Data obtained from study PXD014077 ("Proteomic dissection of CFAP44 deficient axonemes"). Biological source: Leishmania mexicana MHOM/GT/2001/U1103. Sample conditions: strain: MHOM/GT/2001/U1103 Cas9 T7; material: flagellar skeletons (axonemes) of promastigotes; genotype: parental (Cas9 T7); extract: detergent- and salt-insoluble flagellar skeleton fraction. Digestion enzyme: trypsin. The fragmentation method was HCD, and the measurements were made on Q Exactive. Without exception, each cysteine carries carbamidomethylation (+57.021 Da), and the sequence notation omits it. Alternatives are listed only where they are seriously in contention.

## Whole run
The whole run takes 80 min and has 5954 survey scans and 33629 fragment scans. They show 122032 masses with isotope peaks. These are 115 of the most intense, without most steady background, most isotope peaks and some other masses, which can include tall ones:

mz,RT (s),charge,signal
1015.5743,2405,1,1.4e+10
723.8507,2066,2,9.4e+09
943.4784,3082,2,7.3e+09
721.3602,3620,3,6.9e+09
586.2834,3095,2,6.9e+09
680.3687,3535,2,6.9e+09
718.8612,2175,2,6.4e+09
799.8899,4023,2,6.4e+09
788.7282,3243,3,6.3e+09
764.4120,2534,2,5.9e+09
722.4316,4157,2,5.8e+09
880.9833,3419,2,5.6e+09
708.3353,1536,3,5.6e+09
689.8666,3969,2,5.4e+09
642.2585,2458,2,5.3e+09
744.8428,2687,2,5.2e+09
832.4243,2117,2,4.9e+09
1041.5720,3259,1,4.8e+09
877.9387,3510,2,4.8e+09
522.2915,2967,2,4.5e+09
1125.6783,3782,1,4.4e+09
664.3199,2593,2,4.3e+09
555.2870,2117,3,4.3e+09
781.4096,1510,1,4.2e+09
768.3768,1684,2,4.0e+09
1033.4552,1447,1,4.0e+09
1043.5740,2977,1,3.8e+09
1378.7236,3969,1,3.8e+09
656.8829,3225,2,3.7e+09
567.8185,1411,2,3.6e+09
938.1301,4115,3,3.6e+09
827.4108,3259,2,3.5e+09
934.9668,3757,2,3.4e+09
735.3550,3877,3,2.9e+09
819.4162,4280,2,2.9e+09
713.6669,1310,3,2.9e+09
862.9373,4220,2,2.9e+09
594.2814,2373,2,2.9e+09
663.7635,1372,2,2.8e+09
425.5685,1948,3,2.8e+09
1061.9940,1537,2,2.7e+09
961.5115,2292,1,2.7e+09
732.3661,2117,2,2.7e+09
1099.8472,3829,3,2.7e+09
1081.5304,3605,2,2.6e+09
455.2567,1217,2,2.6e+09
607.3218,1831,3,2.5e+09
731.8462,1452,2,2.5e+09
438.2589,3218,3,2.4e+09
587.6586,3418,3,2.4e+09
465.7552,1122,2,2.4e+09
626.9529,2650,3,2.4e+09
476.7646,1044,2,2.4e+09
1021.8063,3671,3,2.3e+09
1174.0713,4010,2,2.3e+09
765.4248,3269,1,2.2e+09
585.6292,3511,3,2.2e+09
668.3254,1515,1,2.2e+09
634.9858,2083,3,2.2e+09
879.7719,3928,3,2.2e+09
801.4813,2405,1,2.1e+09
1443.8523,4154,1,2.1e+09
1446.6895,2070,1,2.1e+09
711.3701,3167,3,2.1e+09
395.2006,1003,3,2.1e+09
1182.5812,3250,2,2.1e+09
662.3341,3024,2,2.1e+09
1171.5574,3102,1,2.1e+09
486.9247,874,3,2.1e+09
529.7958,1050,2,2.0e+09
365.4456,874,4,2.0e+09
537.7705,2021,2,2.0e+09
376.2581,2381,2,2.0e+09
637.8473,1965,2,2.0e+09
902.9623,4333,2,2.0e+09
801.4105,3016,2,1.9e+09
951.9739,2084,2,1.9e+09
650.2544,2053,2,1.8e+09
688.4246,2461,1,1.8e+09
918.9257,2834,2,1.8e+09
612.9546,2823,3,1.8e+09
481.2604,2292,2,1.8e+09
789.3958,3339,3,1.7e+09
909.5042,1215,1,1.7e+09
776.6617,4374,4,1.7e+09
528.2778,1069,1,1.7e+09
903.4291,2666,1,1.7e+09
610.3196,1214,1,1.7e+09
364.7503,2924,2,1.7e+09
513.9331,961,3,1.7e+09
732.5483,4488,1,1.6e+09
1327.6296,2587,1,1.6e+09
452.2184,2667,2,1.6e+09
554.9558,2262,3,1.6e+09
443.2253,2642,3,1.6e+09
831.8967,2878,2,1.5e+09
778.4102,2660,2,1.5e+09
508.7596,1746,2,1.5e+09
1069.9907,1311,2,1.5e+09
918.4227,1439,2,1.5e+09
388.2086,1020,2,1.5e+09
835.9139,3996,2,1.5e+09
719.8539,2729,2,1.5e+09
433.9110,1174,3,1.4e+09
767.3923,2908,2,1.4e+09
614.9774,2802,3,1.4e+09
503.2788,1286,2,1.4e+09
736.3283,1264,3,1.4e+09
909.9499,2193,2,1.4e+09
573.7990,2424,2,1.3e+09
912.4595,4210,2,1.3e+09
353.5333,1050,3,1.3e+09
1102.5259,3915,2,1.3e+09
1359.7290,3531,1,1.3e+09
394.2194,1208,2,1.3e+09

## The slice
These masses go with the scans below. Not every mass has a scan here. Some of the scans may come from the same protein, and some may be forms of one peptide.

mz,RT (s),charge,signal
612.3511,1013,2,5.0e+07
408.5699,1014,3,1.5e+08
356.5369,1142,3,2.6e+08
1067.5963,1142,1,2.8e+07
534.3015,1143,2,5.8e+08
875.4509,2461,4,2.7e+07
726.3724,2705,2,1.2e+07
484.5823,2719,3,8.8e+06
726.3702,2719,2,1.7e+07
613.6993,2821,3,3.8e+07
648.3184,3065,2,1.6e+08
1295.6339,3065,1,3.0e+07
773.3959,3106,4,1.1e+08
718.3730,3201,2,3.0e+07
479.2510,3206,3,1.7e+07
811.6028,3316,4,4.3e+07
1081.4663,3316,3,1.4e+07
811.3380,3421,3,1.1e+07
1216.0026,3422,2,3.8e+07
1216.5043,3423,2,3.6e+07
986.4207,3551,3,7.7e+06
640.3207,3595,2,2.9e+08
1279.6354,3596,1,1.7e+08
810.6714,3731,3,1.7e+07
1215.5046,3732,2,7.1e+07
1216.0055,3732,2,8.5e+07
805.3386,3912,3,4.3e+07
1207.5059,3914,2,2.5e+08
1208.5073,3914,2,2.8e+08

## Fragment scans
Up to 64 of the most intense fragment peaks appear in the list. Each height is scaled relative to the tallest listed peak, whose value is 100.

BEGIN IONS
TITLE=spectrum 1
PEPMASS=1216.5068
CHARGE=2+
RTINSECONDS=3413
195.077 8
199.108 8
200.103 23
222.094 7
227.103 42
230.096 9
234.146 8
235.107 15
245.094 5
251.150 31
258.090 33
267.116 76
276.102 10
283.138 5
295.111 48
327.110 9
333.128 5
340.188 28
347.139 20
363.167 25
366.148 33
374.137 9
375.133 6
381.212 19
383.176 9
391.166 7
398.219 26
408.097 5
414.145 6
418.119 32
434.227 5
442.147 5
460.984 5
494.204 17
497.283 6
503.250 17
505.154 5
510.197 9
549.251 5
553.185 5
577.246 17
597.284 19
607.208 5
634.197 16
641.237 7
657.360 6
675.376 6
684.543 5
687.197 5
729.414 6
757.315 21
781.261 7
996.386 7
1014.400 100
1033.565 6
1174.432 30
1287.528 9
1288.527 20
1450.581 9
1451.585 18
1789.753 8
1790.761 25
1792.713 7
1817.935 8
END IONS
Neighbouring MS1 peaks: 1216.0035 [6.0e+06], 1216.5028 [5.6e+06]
Peptide call: MYAQM[Oxidation]PEIYLCPCCSEFSK picked at isotope +2
ID confidence: confident
Source protein: C2 domain-containing protein (LMXM_14_1440, E9APZ2)
Identified fragments:
199.108,internal-PE-CO
200.103,internal-AQ
227.103,internal-PE
230.096,internal-CP-CO
234.146,y2
235.107,internal-YA
245.094,internal-M[Oxidation]P
258.090,internal-CP
267.116,a2
276.102,internal-QM[Oxidation]
295.111,b2
340.188,internal-PEI
347.139,internal-AQM[Oxidation]
363.167,internal-YAQ
366.148,b3
374.137,internal-M[Oxidation]PE
381.212,y3
408.097,internal-CCS
418.119,internal-CPC
494.204,b4
503.250,internal-PEIY
505.154,internal-PCCS
510.197,internal-YAQM[Oxidation]
577.246,b5-CH4SO
597.284,y5
634.197,internal-PCCSE
641.237,b5
757.315,y6
781.261,internal-PCCSEF
996.386,y8-H2O
1014.400,y8
1174.432,y9
1287.528,y10
1288.527,y10 M+1
1450.581,y11
1451.585,y11 M+1
1789.753,y14
1790.761,y14 M+1

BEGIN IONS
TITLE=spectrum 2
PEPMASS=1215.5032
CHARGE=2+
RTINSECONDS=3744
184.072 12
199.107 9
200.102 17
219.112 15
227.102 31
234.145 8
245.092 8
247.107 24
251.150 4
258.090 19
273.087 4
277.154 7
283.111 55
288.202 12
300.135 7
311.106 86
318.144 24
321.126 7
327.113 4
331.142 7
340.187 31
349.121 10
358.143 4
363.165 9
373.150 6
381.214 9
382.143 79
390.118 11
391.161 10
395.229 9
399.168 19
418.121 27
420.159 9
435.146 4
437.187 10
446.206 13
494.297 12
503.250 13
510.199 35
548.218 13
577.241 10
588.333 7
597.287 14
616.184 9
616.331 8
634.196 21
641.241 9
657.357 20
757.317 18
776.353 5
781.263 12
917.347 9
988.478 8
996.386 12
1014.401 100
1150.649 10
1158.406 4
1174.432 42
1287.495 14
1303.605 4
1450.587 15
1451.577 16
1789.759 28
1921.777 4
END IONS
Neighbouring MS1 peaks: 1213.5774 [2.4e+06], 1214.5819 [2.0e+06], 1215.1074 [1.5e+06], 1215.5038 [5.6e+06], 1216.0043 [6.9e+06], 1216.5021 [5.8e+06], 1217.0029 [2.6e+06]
Peptide call: M[Oxidation]YAQMPEIYLCPCCSEFSK
ID confidence: confident
Source protein: C2 domain-containing protein (LMXM_14_1440, E9APZ2)
Identified fragments:
199.107,internal-PE-CO
200.102,internal-AQ
227.102,internal-PE
234.145,y2
247.107,b2-CH4SO
258.090,internal-CP
277.154,internal-IY
283.111,a2
311.106,b2
318.144,b3-CH4SO
331.142,internal-AQM
340.187,internal-PEI
358.143,internal-MPE
363.165,internal-YAQ
381.214,y3
382.143,b3
418.121,internal-CPC
437.187,internal-YLC
446.206,b4-CH4SO
503.250,internal-PEIY
510.199,b4
577.241,b5-CH4SO
597.287,y5
616.331,internal-PEIYL
634.196,internal-PCCSE
641.241,b5
757.317,y6
781.263,internal-PCCSEF
917.347,y7
996.386,y8-H2O
1014.401,y8
1174.432,y9
1450.587,y11
1789.759,y14

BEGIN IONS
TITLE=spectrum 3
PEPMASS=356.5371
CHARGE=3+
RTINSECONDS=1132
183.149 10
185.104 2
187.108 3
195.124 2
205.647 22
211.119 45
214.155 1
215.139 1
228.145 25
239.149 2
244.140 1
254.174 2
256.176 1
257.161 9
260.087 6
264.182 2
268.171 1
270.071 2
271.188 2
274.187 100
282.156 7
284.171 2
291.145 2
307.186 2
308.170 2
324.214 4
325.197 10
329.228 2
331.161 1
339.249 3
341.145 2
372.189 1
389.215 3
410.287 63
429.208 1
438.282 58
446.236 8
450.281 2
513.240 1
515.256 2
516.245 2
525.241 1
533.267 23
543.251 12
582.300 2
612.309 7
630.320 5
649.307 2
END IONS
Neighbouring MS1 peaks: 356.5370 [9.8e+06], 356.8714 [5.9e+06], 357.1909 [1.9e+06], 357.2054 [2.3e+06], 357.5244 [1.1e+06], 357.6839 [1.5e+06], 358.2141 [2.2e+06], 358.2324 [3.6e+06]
Peptide call: ARPLPSGDVR
ID confidence: confident
Source protein: C2 domain-containing protein (LMXM_14_1440, E9APZ2)
Identified fragments:
211.119,b2-NH3
228.145,b2
256.176,y2-H2O
257.161,y2-NH3
260.087,internal-SGD
268.171,b5^2+
274.187,y2
307.186,b3-H2O
308.170,b3-NH3
325.197,b3
372.189,y3-NH3
389.215,y3
410.287,a4
429.208,y4-NH3
438.282,b4
446.236,y4
515.256,y5-H2O
516.245,y5-NH3
533.267,y5
612.309,y6-H2O
630.320,y6

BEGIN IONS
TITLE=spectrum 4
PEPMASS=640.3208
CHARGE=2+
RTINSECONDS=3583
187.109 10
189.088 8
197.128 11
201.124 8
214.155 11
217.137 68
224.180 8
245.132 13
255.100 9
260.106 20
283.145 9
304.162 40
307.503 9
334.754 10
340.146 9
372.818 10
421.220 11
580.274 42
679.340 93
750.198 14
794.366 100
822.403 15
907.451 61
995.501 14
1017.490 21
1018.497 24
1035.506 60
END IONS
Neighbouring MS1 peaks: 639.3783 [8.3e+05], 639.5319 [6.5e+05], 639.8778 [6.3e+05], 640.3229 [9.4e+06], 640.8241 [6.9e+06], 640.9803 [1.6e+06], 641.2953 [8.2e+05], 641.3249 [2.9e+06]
Peptide call: LMQLDVFEER
ID confidence: confident
Source protein: C2 domain-containing protein (LMXM_14_1440, E9APZ2)
Identified fragments:
217.137,a2
245.132,b2
260.106,internal-MQ
304.162,y2
580.274,y4
679.340,y5
794.366,y6
907.451,y7
1017.490,y8-H2O
1018.497,y8-H2O M+1
1035.506,y8

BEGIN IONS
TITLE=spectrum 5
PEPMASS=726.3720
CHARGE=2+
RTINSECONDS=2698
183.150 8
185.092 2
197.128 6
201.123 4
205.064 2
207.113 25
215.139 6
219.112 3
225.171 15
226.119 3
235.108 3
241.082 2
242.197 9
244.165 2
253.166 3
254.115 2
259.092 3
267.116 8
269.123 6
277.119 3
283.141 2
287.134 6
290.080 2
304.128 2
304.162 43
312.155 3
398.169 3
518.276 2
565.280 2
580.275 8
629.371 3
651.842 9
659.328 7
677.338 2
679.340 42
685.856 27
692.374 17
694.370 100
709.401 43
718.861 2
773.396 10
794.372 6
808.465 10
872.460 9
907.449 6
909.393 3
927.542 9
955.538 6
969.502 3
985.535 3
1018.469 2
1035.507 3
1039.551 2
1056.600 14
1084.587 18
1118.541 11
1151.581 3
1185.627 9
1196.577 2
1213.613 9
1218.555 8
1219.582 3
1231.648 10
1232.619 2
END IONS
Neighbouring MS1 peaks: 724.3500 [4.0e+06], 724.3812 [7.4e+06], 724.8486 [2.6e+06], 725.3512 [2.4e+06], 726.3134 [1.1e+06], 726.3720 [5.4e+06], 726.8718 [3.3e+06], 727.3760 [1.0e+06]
Compared with scan 4, this peptide measures about 172.10 Da heavier. Shared peaks include that scan's y2, y4, y5, y6, y7 and y8.
Peptide call: RLM[Oxidation]QLDVFEER
ID confidence: confident
Source protein: C2 domain-containing protein (LMXM_14_1440, E9APZ2)
Identified fragments:
242.197,a2
253.166,b2-NH3
287.134,y2-NH3
304.162,y2
580.275,y4
679.340,y5
694.370,prec-CH4SO^2+
709.401,b6-CH4SO
773.396,b6
794.372,y6
808.465,b7-CH4SO
872.460,b7
907.449,y7
955.538,b8-CH4SO
1035.507,y8
1118.541,y9-CH4SO
1213.613,b10-CH4SO

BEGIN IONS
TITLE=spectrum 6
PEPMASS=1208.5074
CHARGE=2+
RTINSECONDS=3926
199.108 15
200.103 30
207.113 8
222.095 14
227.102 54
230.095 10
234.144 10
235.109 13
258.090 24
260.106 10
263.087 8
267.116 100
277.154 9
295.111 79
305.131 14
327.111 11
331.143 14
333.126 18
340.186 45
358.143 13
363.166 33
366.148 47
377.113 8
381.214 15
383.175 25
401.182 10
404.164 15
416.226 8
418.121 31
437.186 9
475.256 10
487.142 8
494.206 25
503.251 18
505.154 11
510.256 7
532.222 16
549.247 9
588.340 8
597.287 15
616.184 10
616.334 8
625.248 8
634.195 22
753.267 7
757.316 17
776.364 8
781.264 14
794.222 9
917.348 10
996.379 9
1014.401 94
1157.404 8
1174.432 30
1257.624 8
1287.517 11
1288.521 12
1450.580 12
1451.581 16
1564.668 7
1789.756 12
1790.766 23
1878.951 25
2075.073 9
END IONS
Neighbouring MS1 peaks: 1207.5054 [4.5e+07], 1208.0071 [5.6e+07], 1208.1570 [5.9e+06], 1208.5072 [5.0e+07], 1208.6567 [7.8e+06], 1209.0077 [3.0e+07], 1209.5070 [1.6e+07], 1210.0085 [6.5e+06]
Peptide call: MYAQMPEIYLCPCCSEFSK picked at isotope +2
ID confidence: confident
Source protein: C2 domain-containing protein (LMXM_14_1440, E9APZ2)
Identified fragments:
199.108,internal-PE-CO
200.103,internal-AQ
207.113,internal-YA-CO
227.102,internal-PE
230.095,internal-CP-CO
234.144,y2
235.109,internal-YA
258.090,internal-CP
260.106,internal-QM
267.116,a2
277.154,internal-IY
295.111,b2
331.143,internal-AQM
340.186,internal-PEI
358.143,internal-MPE
363.166,internal-YAQ
366.148,b3
377.113,internal-CSE
381.214,y3
418.121,internal-CPC
437.186,internal-YLC
494.206,b4
503.251,internal-PEIY
505.154,internal-PCCS
510.256,y4
597.287,y5
616.334,internal-PEIYL
625.248,b5
634.195,internal-PCCSE
757.316,y6
776.364,internal-PEIYLC
781.264,internal-PCCSEF
917.348,y7
1014.401,y8
1157.404,y9-NH3
1174.432,y9
1287.517,y10
1288.521,y10 M+1
1450.580,y11
1451.581,y11 M+1
1789.756,y14
1790.766,y14 M+1

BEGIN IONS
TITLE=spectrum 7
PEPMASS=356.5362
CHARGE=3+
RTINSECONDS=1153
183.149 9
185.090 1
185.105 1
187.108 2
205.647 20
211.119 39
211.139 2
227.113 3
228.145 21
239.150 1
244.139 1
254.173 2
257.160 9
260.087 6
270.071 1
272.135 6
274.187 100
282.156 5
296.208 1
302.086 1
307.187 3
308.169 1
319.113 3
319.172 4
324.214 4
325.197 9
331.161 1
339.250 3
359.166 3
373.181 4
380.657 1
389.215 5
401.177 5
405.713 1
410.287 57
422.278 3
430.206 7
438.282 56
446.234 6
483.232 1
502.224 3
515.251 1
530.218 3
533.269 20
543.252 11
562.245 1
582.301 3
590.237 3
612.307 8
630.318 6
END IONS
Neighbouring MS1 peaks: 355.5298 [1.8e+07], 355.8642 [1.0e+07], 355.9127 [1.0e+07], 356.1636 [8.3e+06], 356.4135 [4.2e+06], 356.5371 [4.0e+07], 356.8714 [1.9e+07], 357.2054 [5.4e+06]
The same precursor as scan 3 and at about the same time. Shared peaks include that scan's b2, b3, b4, y2, y3, y4, y5 and y6.
Peptide call: ARPLPSGDVR
ID confidence: confident
Source protein: C2 domain-containing protein (LMXM_14_1440, E9APZ2)
Identified fragments:
185.090,internal-PS
211.119,b2-NH3
228.145,b2
257.160,y2-NH3
260.087,internal-SGD
274.187,y2
307.187,b3-H2O
308.169,b3-NH3
325.197,b3
389.215,y3
410.287,a4
438.282,b4
446.234,y4
515.251,y5-H2O
533.269,y5
612.307,y6-H2O
630.318,y6

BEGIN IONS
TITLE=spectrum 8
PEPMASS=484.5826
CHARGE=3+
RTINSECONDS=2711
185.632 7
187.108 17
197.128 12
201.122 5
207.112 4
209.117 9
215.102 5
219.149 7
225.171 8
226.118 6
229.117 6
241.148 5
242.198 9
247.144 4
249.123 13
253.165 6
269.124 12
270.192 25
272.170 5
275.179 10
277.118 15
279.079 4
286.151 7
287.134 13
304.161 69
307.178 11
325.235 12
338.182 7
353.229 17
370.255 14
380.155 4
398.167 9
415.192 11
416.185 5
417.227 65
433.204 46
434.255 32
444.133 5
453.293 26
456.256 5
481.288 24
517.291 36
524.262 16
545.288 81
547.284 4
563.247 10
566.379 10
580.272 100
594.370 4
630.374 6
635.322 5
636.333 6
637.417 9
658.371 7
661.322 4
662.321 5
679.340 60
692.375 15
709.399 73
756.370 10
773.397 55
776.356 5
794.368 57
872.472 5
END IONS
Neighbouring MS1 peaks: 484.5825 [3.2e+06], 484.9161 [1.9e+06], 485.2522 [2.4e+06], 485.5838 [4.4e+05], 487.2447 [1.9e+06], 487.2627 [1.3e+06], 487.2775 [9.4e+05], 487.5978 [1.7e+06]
The same neutral mass as scan 5, in a different charge state and at about the same time. Shared peaks include that scan's b6, b7, y2, y4, y5 and y6.
Peptide call: RLM[Oxidation]QLDVFEER
ID confidence: confident
Source protein: C2 domain-containing protein (LMXM_14_1440, E9APZ2)
Identified fragments:
187.108,internal-DV-CO
201.122,internal-LD-CO
209.117,b3^2+
215.102,internal-DV
219.149,internal-VF-CO
229.117,internal-LD
242.198,a2
247.144,internal-VF
249.123,internal-FE-CO
253.165,b2-NH3
270.192,b2
277.118,internal-FE
286.151,y2-H2O
287.134,y2-NH3
304.161,y2
353.229,b3-CH4SO
415.192,y3-H2O
417.227,b3
433.204,y3
481.288,b4-CH4SO
517.291,a4
545.288,b4
563.247,y4-NH3
580.272,y4
594.370,b5-CH4SO
630.374,a5
658.371,b5
679.340,y5
709.399,b6-CH4SO
756.370,b6-NH3
773.397,b6
776.356,y6-H2O
794.368,y6
872.472,b7

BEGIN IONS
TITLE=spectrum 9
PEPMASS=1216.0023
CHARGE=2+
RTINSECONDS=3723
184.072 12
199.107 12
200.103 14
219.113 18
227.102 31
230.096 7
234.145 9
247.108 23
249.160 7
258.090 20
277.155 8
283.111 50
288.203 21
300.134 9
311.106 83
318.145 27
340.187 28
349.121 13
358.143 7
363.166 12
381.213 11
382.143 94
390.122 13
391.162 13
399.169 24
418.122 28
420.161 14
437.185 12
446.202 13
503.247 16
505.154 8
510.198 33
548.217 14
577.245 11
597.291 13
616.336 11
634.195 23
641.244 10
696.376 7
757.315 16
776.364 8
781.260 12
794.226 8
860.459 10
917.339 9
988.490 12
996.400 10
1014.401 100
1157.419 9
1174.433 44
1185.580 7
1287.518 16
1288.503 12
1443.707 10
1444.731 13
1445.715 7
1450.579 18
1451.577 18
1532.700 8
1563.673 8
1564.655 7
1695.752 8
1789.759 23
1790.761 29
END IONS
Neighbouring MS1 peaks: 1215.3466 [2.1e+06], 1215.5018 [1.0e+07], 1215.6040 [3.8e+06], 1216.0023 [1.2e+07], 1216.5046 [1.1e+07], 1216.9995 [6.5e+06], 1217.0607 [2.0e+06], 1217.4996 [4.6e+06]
Peptide call: M[Oxidation]YAQMPEIYLCPCCSEFSK picked at isotope +1
ID confidence: confident
Source protein: C2 domain-containing protein (LMXM_14_1440, E9APZ2)
Identified fragments:
199.107,internal-PE-CO
200.103,internal-AQ
227.102,internal-PE
230.096,internal-CP-CO
234.145,y2
247.108,b2-CH4SO
249.160,internal-IY-CO
258.090,internal-CP
277.155,internal-IY
283.111,a2
311.106,b2
318.145,b3-CH4SO
340.187,internal-PEI
358.143,internal-MPE
363.166,internal-YAQ
381.213,y3
382.143,b3
418.122,internal-CPC
437.185,internal-YLC
446.202,b4-CH4SO
503.247,internal-PEIY
505.154,internal-PCCS
510.198,b4
577.245,b5-CH4SO
597.291,y5
616.336,internal-PEIYL
634.195,internal-PCCSE
641.244,b5
757.315,y6
776.364,internal-PEIYLC
781.260,internal-PCCSEF
996.400,y8-H2O
1014.401,y8
1174.433,y9
1287.518,y10
1450.579,y11
1451.577,y11 M+1
1563.673,y12
1789.759,y14
1790.761,y14 M+1

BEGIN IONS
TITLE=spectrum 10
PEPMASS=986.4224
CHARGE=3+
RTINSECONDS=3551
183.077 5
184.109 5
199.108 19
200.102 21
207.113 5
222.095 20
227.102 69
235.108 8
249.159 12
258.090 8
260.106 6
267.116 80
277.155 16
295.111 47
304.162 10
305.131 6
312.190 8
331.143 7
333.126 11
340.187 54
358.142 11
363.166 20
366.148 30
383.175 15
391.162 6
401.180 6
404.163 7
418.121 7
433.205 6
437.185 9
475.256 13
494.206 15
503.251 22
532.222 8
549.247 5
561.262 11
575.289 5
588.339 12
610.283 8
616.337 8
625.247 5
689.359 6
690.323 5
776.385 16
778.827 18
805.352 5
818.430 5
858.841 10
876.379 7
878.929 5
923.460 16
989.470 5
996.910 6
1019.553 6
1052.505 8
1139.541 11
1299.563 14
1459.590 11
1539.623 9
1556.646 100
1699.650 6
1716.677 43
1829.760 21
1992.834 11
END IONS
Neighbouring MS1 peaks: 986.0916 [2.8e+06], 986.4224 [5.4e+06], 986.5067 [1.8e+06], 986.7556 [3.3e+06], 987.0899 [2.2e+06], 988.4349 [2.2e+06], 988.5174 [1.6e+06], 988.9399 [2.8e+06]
Peptide call: MYAQMPEIYLCPCCSEFSKQEER picked at isotope +1
ID confidence: confident
Source protein: C2 domain-containing protein (LMXM_14_1440, E9APZ2)
Identified fragments:
199.108,internal-PE-CO
200.102,internal-AQ
207.113,internal-YA-CO
227.102,internal-PE
235.108,internal-YA
249.159,internal-IY-CO
258.090,internal-CP
260.106,internal-QM
267.116,a2
277.155,internal-IY
295.111,b2
304.162,y2
331.143,internal-AQM
340.187,internal-PEI
358.142,internal-MPE
363.166,internal-YAQ
366.148,b3
418.121,internal-CPC
433.205,y3
437.185,internal-YLC
494.206,b4
503.251,internal-PEIY
561.262,y4
616.337,internal-PEIYL
625.247,b5
689.359,y5
776.385,y6
778.827,y12^2+
858.841,y13^2+
923.460,y7
996.910,y15^2+
1052.505,y8
1139.541,y9
1299.563,y10
1459.590,y11
1539.623,y12-NH3
1556.646,y12
1699.650,y13-NH3
1716.677,y13
1829.760,y14
1992.834,y15

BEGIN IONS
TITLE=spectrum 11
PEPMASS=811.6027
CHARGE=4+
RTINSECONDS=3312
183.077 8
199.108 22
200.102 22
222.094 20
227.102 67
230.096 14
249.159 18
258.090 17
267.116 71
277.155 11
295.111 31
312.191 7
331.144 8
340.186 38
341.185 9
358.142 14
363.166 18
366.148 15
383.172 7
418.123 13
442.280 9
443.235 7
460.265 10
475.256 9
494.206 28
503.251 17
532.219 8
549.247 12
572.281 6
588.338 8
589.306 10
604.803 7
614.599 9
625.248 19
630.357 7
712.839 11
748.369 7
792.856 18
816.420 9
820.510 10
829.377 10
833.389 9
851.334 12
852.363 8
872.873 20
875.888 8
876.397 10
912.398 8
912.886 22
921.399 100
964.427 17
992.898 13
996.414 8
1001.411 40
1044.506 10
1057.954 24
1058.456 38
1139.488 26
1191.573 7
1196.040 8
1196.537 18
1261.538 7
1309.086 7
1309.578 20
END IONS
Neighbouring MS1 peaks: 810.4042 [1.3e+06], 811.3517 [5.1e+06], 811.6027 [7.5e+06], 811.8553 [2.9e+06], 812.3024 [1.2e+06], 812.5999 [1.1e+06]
Peptide call: MYAQMPEIYLCPCCSEFSKQEERER picked at isotope +2
ID confidence: confident
Source protein: C2 domain-containing protein (LMXM_14_1440, E9APZ2)
Identified fragments:
199.108,internal-PE-CO
200.102,internal-AQ
227.102,internal-PE
230.096,internal-CP-CO
249.159,internal-IY-CO
258.090,internal-CP
267.116,a2
277.155,internal-IY
295.111,b2
331.144,internal-AQM
340.186,internal-PEI
358.142,internal-MPE
363.166,internal-YAQ
366.148,b3
418.123,internal-CPC
443.235,y3-NH3
460.265,y3
494.206,b4
503.251,internal-PEIY
572.281,y4-NH3
589.306,y4
604.803,y9^2+
614.599,y14^3+
625.248,b5
712.839,y11^2+
792.856,y12^2+
829.377,y6-NH3
872.873,y13^2+
912.398,y14-H2O^2+
912.886,y14-NH3^2+
921.399,y14^2+
964.427,b8
992.898,y15-NH3^2+
1001.411,y15^2+
1044.506,y8-NH3
1057.954,y16^2+
1058.456,y16^2+ M+1
1139.488,y17^2+
1191.573,y9-NH3
1196.040,y18^2+
1196.537,y18^2+ M+1
1309.086,y20^2+
1309.578,y20^2+ M+1

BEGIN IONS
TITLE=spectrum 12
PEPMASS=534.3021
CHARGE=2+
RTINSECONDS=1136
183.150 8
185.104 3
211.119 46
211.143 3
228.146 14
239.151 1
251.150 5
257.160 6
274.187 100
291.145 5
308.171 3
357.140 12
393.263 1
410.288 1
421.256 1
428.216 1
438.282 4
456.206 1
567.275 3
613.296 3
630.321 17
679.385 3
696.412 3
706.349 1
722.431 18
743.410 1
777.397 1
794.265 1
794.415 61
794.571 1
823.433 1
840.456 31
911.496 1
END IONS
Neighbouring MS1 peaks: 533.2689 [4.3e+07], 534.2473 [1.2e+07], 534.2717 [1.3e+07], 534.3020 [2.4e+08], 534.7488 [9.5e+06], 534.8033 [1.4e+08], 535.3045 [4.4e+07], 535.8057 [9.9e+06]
The same neutral mass as scan 3, in a different charge state and at about the same time. The peaks in common include scan 3's b2, b4, y2 and y6.
Peptide call: ARPLPSGDVR
ID confidence: confident
Source protein: C2 domain-containing protein (LMXM_14_1440, E9APZ2)
Identified fragments:
183.150,internal-PL-CO
211.119,b2-NH3
211.143,internal-PL
228.146,b2
257.160,y2-NH3
274.187,y2
308.171,b3-NH3
357.140,internal-PSGD
410.288,a4
421.256,b4-NH3
438.282,b4
456.206,internal-PSGDV
567.275,internal-PLPSGD
613.296,y6-NH3
630.321,y6
679.385,b7
743.410,y7
794.415,b8
823.433,y8-NH3
840.456,y8

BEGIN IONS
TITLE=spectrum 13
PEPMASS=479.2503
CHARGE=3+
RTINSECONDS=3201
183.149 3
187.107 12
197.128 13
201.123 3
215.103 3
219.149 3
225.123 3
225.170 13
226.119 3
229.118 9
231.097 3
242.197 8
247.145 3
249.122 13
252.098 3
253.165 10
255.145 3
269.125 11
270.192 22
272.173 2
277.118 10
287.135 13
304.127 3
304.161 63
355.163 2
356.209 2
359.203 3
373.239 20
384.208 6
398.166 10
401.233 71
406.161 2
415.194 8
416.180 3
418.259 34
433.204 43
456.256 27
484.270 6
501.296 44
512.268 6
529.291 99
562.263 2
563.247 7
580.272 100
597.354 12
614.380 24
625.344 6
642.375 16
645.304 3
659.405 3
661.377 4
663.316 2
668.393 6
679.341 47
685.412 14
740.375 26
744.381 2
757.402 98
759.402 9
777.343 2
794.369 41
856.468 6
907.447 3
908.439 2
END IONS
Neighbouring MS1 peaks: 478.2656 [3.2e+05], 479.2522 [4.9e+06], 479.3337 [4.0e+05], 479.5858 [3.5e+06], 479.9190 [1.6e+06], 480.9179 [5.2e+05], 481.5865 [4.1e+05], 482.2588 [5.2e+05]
Compared with scan 8, the neutral mass is about 16.00 Da lighter. Recurring here: that scan's b2, y2, y3, y4, y5 and y6. Moved by the same mass: scan 8's b3 to 401.233, b4 to 529.291, b5 to 642.375, b6 to 757.402, b7 to 856.468.
Peptide call: RLMQLDVFEER
ID confidence: confident
Source protein: C2 domain-containing protein (LMXM_14_1440, E9APZ2)
Identified fragments:
187.107,internal-DV-CO
201.123,internal-LD-CO
215.103,internal-DV
219.149,internal-VF-CO
229.118,internal-LD
242.197,a2
247.145,internal-VF
249.122,internal-FE-CO
253.165,b2-NH3
270.192,b2
277.118,internal-FE
287.135,y2-NH3
304.161,y2
373.239,a3
384.208,b3-NH3
401.233,b3
406.161,internal-FEE
415.194,y3-H2O
416.180,y3-NH3
433.204,y3
501.296,a4
512.268,b4-NH3
529.291,b4
562.263,y4-H2O
563.247,y4-NH3
580.272,y4
614.380,a5
625.344,b5-NH3
642.375,b5
679.341,y5
740.375,b6-NH3
757.402,b6
777.343,y6-NH3
794.369,y6
856.468,b7
907.447,y7

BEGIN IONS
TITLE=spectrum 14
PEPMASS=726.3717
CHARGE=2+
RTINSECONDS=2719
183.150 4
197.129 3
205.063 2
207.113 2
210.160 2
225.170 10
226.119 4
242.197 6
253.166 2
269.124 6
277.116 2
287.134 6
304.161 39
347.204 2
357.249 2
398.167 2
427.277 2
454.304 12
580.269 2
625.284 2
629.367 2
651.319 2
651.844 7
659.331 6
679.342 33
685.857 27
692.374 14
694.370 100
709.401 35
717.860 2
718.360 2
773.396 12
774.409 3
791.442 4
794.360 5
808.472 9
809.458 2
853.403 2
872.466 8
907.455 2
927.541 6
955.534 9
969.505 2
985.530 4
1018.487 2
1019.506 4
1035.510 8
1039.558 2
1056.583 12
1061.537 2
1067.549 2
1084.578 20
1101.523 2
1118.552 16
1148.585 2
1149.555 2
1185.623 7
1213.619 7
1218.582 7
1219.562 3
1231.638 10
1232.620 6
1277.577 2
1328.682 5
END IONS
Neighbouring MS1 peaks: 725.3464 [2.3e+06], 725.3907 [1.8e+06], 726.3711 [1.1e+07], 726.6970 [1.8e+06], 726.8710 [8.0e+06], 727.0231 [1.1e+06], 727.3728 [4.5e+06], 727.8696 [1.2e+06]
The same precursor as scan 5 and at about the same time. Shared peaks include that scan's b6, b7, y2, y4, y5, y6, y7 and y8.
Peptide call: RLM[Oxidation]QLDVFEER
ID confidence: confident
Source protein: C2 domain-containing protein (LMXM_14_1440, E9APZ2)
Identified fragments:
242.197,a2
253.166,b2-NH3
287.134,y2-NH3
304.161,y2
580.269,y4
679.342,y5
694.370,prec-CH4SO^2+
709.401,b6-CH4SO
717.860,prec-NH3^2+
718.360,prec-NH3^2+ M+1
773.396,b6
794.360,y6
808.472,b7-CH4SO
872.466,b7
907.455,y7
955.534,b8-CH4SO
1018.487,y8-NH3
1035.510,y8
1084.578,b9-CH4SO
1118.552,y9-CH4SO
1148.585,b9
1213.619,b10-CH4SO
1231.638,y10-CH4SO

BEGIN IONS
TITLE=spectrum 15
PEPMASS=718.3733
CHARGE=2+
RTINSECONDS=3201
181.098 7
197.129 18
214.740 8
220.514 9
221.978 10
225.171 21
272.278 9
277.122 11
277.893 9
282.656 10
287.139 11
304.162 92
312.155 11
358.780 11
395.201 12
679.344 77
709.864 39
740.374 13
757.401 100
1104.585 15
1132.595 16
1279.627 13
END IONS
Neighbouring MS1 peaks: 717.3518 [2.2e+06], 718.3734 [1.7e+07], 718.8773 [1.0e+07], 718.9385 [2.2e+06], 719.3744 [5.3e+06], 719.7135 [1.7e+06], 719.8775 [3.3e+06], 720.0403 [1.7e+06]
The same neutral mass as scan 13, in a different charge state and at about the same time. The peaks in common include scan 13's b6, y2 and y5.
Peptide call: RLMQLDVFEER
ID confidence: probable
Source protein: C2 domain-containing protein (LMXM_14_1440, E9APZ2)
Identified fragments:
287.139,y2-NH3
304.162,y2
679.344,y5
709.864,prec-NH3^2+
740.374,b6-NH3
757.401,b6
1104.585,a9
1132.595,b9
1279.627,y10

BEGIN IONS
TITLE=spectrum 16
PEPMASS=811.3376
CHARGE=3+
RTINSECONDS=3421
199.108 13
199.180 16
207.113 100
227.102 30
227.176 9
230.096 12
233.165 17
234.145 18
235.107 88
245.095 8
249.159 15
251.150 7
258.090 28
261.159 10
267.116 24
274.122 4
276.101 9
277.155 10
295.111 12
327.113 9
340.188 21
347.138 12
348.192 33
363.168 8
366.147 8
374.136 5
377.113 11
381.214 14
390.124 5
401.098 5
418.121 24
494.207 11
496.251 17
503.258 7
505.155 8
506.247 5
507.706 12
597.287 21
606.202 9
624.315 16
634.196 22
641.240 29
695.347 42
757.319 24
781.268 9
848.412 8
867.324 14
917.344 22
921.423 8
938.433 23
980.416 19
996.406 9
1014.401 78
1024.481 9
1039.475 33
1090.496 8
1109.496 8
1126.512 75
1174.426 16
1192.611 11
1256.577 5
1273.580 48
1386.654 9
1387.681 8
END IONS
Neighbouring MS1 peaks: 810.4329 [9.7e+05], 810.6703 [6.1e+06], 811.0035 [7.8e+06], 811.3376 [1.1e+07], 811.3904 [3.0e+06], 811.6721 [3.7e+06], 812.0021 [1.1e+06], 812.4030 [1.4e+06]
Peptide call: MYAQM[Oxidation]PEIYLCPCCSEFSK picked at isotope +2
ID confidence: confident
Source protein: C2 domain-containing protein (LMXM_14_1440, E9APZ2)
Identified fragments:
234.145,y2
267.116,a2
295.111,b2
340.188,internal-PEI
347.138,internal-AQM[Oxidation]
363.168,internal-YAQ
366.147,b3
374.136,internal-M[Oxidation]PE
377.113,internal-CSE
381.214,y3
418.121,internal-CPC
494.207,b4
505.155,internal-PCCS
507.706,y8^2+
597.287,y5
634.196,internal-PCCSE
641.240,b5
757.319,y6
781.268,internal-PCCSEF
867.324,b7
917.344,y7
980.416,b8
996.406,y8-H2O
1014.401,y8
1174.426,y9
1256.577,b10

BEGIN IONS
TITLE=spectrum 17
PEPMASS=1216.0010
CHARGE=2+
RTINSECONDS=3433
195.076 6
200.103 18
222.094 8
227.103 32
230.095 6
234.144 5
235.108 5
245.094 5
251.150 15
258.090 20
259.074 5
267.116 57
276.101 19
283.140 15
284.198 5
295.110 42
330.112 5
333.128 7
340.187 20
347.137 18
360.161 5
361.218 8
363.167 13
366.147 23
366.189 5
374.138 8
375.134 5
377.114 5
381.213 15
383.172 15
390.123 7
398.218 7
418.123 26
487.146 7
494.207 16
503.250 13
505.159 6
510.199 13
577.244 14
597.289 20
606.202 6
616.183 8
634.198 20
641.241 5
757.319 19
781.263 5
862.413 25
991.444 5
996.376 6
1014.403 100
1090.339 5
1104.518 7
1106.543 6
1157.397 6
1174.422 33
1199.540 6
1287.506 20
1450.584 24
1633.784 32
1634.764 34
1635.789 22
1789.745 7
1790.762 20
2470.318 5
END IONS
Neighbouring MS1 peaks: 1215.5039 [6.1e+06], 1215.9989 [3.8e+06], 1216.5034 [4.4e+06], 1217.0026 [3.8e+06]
Peptide call: MYAQM[Oxidation]PEIYLCPCCSEFSK picked at isotope +1
ID confidence: confident
Source protein: C2 domain-containing protein (LMXM_14_1440, E9APZ2)
Identified fragments:
200.103,internal-AQ
227.103,internal-PE
230.095,internal-CP-CO
234.144,y2
235.108,internal-YA
245.094,internal-M[Oxidation]P
258.090,internal-CP
267.116,a2
276.101,internal-QM[Oxidation]
295.110,b2
340.187,internal-PEI
347.137,internal-AQM[Oxidation]
363.167,internal-YAQ
366.147,b3
374.138,internal-M[Oxidation]PE
377.114,internal-CSE
381.213,y3
418.123,internal-CPC
494.207,b4
503.250,internal-PEIY
510.199,internal-YAQM[Oxidation]
577.244,b5-CH4SO
597.289,y5
634.198,internal-PCCSE
641.241,b5
757.319,y6
781.263,internal-PCCSEF
996.376,y8-H2O
1014.403,y8
1157.397,y9-NH3
1174.422,y9
1287.506,y10
1450.584,y11
1789.745,y14
1790.762,y14 M+1

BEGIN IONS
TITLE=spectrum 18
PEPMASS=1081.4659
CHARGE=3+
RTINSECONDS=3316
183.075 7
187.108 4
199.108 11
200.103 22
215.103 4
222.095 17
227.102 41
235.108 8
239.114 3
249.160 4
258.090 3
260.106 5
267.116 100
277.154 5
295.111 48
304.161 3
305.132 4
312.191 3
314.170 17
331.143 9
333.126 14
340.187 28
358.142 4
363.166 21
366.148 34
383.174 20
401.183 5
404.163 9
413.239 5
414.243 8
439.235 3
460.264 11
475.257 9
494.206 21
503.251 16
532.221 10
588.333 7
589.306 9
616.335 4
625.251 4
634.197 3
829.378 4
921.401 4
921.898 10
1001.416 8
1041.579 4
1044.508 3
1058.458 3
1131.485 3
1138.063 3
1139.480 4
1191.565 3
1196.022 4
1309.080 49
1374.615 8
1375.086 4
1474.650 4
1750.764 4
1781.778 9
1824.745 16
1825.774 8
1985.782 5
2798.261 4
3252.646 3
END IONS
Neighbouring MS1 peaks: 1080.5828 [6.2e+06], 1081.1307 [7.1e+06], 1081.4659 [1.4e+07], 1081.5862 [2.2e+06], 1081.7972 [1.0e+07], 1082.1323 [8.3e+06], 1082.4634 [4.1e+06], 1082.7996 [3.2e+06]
Peptide call: MYAQMPEIYLCPCCSEFSKQEERER picked at isotope +1
ID confidence: probable
Source protein: C2 domain-containing protein (LMXM_14_1440, E9APZ2)
Identified fragments:
199.108,internal-PE-CO
200.103,internal-AQ
227.102,internal-PE
235.108,internal-YA
249.160,internal-IY-CO
258.090,internal-CP
260.106,internal-QM
267.116,a2
277.154,internal-IY
295.111,b2
304.161,y2
331.143,internal-AQM
340.187,internal-PEI
358.142,internal-MPE
363.166,internal-YAQ
366.148,b3
460.264,y3
494.206,b4
503.251,internal-PEIY
589.306,y4
616.335,internal-PEIYL
625.251,b5
634.197,internal-PCCSE
829.378,y6-NH3
921.401,y14^2+
921.898,y14^2+ M+1
1001.416,y15^2+
1044.508,y8-NH3
1139.480,y17^2+
1191.565,y9-NH3
1196.022,y18^2+
1309.080,y20^2+
1374.615,y21^2+
1824.745,y14-NH3

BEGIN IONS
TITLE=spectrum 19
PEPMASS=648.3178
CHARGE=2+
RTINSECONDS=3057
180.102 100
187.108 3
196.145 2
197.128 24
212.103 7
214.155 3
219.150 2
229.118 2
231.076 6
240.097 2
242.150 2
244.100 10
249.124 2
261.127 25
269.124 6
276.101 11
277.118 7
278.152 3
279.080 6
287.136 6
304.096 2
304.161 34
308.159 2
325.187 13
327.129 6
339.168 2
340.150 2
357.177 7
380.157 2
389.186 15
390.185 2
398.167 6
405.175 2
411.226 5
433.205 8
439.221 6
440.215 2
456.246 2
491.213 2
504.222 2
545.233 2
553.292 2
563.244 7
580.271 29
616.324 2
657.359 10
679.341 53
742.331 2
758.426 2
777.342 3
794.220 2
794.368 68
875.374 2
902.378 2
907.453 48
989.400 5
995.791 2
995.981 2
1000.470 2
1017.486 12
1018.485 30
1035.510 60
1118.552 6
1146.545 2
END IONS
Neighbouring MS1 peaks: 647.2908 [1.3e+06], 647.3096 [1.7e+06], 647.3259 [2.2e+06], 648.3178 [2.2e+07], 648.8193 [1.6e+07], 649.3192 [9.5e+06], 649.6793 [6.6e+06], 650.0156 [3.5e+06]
Relative to scan 4, the neutral mass is about 15.99 Da heavier. The peaks in common include scan 4's y2, y4, y5, y6, y7 and y8. Shifted by that mass: that scan's b2 to 261.127.
Peptide call: LM[Oxidation]QLDVFEER
ID confidence: confident
Source protein: C2 domain-containing protein (LMXM_14_1440, E9APZ2)
Identified fragments:
197.128,b2-CH4SO
214.155,internal-QL-CO
229.118,internal-LD
242.150,internal-QL
249.124,internal-FE-CO
261.127,b2
276.101,internal-M[Oxidation]Q
277.118,internal-FE
287.136,y2-NH3
304.161,y2
325.187,b3-CH4SO
357.177,internal-QLD
389.186,b3
433.205,y3
456.246,internal-QLDV
491.213,internal-DVFE
563.244,y4-NH3
580.271,y4
616.324,prec-CH4SO^2+
679.341,y5
777.342,y6-NH3
794.368,y6
907.453,y7
1018.485,y8-NH3
1035.510,y8
1118.552,y9-CH4SO

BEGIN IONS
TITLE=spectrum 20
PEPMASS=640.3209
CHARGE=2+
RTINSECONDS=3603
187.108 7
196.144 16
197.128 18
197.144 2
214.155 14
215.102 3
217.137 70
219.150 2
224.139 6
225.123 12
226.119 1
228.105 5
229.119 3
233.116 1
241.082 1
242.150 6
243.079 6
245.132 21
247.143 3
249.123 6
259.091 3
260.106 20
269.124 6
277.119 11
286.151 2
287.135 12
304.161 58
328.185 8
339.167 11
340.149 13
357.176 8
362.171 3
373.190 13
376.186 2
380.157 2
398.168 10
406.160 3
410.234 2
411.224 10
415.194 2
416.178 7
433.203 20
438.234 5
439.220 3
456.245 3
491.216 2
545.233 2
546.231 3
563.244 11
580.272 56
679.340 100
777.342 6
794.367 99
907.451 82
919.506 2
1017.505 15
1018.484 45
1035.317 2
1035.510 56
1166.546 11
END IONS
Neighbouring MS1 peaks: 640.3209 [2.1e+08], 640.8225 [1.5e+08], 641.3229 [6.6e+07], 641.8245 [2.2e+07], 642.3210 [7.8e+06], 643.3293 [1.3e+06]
Same precursor as scan 4 and at about the same time. Recurring here: that scan's b2, y2, y4, y5, y6, y7 and y8.
Peptide call: LMQLDVFEER
ID confidence: confident
Source protein: C2 domain-containing protein (LMXM_14_1440, E9APZ2)
Identified fragments:
187.108,internal-DV-CO
214.155,internal-QL-CO
215.102,internal-DV
217.137,a2
219.150,internal-VF-CO
229.119,internal-LD
241.082,internal-EE-H2O
242.150,internal-QL
245.132,b2
247.143,internal-VF
249.123,internal-FE-CO
259.091,internal-EE
260.106,internal-MQ
277.119,internal-FE
286.151,y2-H2O
287.135,y2-NH3
304.161,y2
328.185,internal-LDV
357.176,internal-QLD
362.171,internal-DVF
373.190,b3
376.186,internal-VFE
406.160,internal-FEE
415.194,y3-H2O
416.178,y3-NH3
433.203,y3
456.245,internal-QLDV
491.216,internal-DVFE
563.244,y4-NH3
580.272,y4
679.340,y5
777.342,y6-NH3
794.367,y6
907.451,y7
1017.505,y8-H2O
1018.484,y8-NH3
1035.510,y8
1166.546,y9

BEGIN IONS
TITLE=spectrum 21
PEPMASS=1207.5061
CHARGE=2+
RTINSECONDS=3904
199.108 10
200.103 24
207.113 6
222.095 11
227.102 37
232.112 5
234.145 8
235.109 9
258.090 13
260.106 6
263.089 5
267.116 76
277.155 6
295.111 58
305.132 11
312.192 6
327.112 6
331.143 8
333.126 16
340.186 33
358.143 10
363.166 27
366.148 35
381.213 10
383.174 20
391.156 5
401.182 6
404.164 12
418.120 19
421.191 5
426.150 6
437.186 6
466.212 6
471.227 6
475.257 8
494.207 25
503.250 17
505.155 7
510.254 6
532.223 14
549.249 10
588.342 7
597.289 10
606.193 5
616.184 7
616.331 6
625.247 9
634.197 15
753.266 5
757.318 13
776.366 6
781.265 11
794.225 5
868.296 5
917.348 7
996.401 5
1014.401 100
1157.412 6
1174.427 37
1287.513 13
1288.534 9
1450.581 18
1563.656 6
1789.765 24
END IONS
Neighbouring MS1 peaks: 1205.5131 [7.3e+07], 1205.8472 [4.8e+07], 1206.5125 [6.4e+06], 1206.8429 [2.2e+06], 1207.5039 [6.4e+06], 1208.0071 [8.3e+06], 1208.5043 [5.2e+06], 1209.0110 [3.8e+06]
Compared with scan 2, this peptide measures about 15.99 Da lighter. Recurring here: that scan's y3, y5, y6, y7, y8, y9, y11 and y14. Shifted by that mass: scan 2's b2 to 295.111, b3 to 366.148, b4 to 494.207, b5 to 625.247.
Peptide call: MYAQMPEIYLCPCCSEFSK
ID confidence: confident
Source protein: C2 domain-containing protein (LMXM_14_1440, E9APZ2)
Identified fragments:
199.108,internal-PE-CO
200.103,internal-AQ
207.113,internal-YA-CO
227.102,internal-PE
232.112,internal-QM-CO
234.145,y2
235.109,internal-YA
258.090,internal-CP
260.106,internal-QM
267.116,a2
277.155,internal-IY
295.111,b2
331.143,internal-AQM
340.186,internal-PEI
358.143,internal-MPE
363.166,internal-YAQ
366.148,b3
381.213,y3
418.120,internal-CPC
437.186,internal-YLC
466.212,a4
471.227,internal-MPEI
494.207,b4
503.250,internal-PEIY
505.155,internal-PCCS
510.254,y4
597.289,y5
616.331,internal-PEIYL
625.247,b5
634.197,internal-PCCSE
757.318,y6
776.366,internal-PEIYLC
781.265,internal-PCCSEF
917.348,y7
1014.401,y8
1157.412,y9-NH3
1174.427,y9
1287.513,y10
1450.581,y11
1563.656,y12
1789.765,y14

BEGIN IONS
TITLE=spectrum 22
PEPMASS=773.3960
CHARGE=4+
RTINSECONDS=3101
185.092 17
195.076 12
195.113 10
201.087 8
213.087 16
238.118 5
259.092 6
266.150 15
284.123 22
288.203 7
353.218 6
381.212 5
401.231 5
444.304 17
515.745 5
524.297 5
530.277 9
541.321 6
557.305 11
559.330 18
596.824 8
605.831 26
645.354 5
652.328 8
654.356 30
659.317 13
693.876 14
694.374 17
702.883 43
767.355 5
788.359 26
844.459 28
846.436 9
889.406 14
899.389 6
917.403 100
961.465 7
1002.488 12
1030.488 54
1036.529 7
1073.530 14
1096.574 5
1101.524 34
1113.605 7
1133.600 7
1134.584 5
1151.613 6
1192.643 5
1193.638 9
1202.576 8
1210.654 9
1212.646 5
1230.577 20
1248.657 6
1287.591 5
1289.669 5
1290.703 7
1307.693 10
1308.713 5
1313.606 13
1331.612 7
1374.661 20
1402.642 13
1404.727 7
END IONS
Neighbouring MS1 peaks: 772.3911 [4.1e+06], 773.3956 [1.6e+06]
Peptide call: RIMEEEELAETAPSVPPPPQTIDDLRR picked at isotope +1
ID confidence: confident
Source protein: C2 domain-containing protein (LMXM_14_1440, E9APZ2)
Identified fragments:
185.092,internal-PS
195.113,internal-PP
201.087,internal-AE
259.092,internal-EE
381.212,internal-PSVP
401.231,b3
444.304,y3
515.745,b8^2+
530.277,b4
541.321,y4-H2O
557.305,y9^2+
559.330,y4
596.824,y10-H2O^2+
605.831,y10^2+
645.354,y11-H2O^2+
652.328,internal-PPQTID
654.356,y11^2+
659.317,b5
693.876,y12-H2O^2+
694.374,y12-NH3^2+
702.883,y12^2+
788.359,b6
844.459,y15^2+
889.406,a7
899.389,b7-H2O
917.403,b7
1002.488,a8
1030.488,b8
1073.530,a9
1096.574,y9-NH3
1101.524,b9
1113.605,y9
1151.613,y21^2+
1192.643,y10-H2O
1193.638,y10-NH3
1202.576,a10
1210.654,y10
1230.577,b10
1307.693,y11
1313.606,b11-H2O
1331.612,b11
1374.661,a12
1402.642,b12

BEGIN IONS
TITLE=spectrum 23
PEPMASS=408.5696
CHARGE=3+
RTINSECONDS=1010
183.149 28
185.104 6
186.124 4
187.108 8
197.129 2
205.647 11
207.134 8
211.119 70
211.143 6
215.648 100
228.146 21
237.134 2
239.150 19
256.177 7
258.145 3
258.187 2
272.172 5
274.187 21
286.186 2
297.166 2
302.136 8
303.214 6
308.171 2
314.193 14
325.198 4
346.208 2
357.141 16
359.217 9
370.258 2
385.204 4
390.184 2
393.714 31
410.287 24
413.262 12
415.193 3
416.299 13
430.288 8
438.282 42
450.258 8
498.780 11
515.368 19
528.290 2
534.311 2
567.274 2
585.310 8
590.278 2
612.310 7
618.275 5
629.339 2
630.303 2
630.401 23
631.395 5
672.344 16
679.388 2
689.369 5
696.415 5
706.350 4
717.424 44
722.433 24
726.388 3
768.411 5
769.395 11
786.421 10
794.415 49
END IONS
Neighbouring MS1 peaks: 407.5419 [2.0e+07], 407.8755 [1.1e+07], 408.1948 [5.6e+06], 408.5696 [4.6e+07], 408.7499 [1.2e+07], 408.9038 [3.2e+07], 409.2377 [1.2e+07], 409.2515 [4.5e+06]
Against scan 12, the neutral mass is about 156.10 Da heavier. Shared peaks include scan 12's b2, b4, b7 and b8. Moved by the same mass: scan 12's y2 to 430.288 (y3 here), y6 to 786.421 (y7 here).
Peptide call: ARPLPSGDVRR
ID confidence: confident
Source protein: C2 domain-containing protein (LMXM_14_1440, E9APZ2)
Identified fragments:
183.149,internal-PL-CO
207.134,y3-NH3^2+
211.119,b2-NH3
211.143,internal-PL
215.648,y3^2+
228.146,b2
256.177,internal-VR
308.171,b3-NH3
314.193,y2-NH3
325.198,b3
357.141,internal-PSGD
385.204,y7-NH3^2+
393.714,y7^2+
410.287,a4
413.262,y3-NH3
430.288,y3
438.282,b4
450.258,y8^2+
498.780,y9^2+
528.290,y4-NH3
567.274,internal-PLPSGD
585.310,y5-NH3
612.310,internal-PSGDVR
672.344,y6-NH3
679.388,b7
689.369,y6
768.411,y7-H2O
769.395,y7-NH3
786.421,y7
794.415,b8

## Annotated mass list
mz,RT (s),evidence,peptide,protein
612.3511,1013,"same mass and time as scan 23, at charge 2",ARPLPSGDVRR,C2 domain-containing protein (E9APZ2)
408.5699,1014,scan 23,ARPLPSGDVRR,C2 domain-containing protein (E9APZ2)
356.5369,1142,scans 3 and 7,ARPLPSGDVR,C2 domain-containing protein (E9APZ2)
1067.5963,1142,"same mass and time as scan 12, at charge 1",ARPLPSGDVR,C2 domain-containing protein (E9APZ2)
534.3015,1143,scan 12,ARPLPSGDVR,C2 domain-containing protein (E9APZ2)
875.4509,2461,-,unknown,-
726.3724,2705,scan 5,RLM[Oxidation]QLDVFEER,C2 domain-containing protein (E9APZ2)
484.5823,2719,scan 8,RLM[Oxidation]QLDVFEER,C2 domain-containing protein (E9APZ2)
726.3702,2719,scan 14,RLM[Oxidation]QLDVFEER,C2 domain-containing protein (E9APZ2)
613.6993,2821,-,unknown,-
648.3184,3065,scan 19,LM[Oxidation]QLDVFEER,C2 domain-containing protein (E9APZ2)
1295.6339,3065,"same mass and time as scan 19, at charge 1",LM[Oxidation]QLDVFEER,C2 domain-containing protein (E9APZ2)
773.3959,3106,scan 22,RIMEEEELAETAPSVPPPPQTIDDLRR picked at isotope +1,C2 domain-containing protein (E9APZ2)
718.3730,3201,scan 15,RLMQLDVFEER,C2 domain-containing protein (E9APZ2)
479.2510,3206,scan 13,RLMQLDVFEER,C2 domain-containing protein (E9APZ2)
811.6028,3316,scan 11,MYAQMPEIYLCPCCSEFSKQEERER picked at isotope +2,C2 domain-containing protein (E9APZ2)
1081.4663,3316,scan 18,MYAQMPEIYLCPCCSEFSKQEERER picked at isotope +1,C2 domain-containing protein (E9APZ2)
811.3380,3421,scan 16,MYAQM[Oxidation]PEIYLCPCCSEFSK picked at isotope +2,C2 domain-containing protein (E9APZ2)
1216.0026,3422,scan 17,MYAQM[Oxidation]PEIYLCPCCSEFSK picked at isotope +1,C2 domain-containing protein (E9APZ2)
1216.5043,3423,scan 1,MYAQM[Oxidation]PEIYLCPCCSEFSK picked at isotope +2,C2 domain-containing protein (E9APZ2)
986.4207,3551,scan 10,MYAQMPEIYLCPCCSEFSKQEER picked at isotope +1,C2 domain-containing protein (E9APZ2)
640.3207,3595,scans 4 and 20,LMQLDVFEER,C2 domain-containing protein (E9APZ2)
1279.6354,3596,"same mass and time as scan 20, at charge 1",LMQLDVFEER,C2 domain-containing protein (E9APZ2)
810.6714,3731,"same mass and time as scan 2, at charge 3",M[Oxidation]YAQMPEIYLCPCCSEFSK,C2 domain-containing protein (E9APZ2)
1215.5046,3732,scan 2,M[Oxidation]YAQMPEIYLCPCCSEFSK,C2 domain-containing protein (E9APZ2)
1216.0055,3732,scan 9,M[Oxidation]YAQMPEIYLCPCCSEFSK picked at isotope +1,C2 domain-containing protein (E9APZ2)
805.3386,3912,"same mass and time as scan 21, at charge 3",MYAQMPEIYLCPCCSEFSK,C2 domain-containing protein (E9APZ2)
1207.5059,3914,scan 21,MYAQMPEIYLCPCCSEFSK,C2 domain-containing protein (E9APZ2)
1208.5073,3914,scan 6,MYAQMPEIYLCPCCSEFSK picked at isotope +2,C2 domain-containing protein (E9APZ2)

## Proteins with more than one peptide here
- Scans 1, 2, 3, 4, 5, 6, 7, 8, 9, 10, 11, 12, 13, 14, 15, 16, 17, 18, 19, 20, 21, 22 and 23: 8 peptides of C2 domain-containing protein (LMXM_14_1440, E9APZ2). These scans cover residues 1-25, 40-61 and 66-92 of its 966 residues.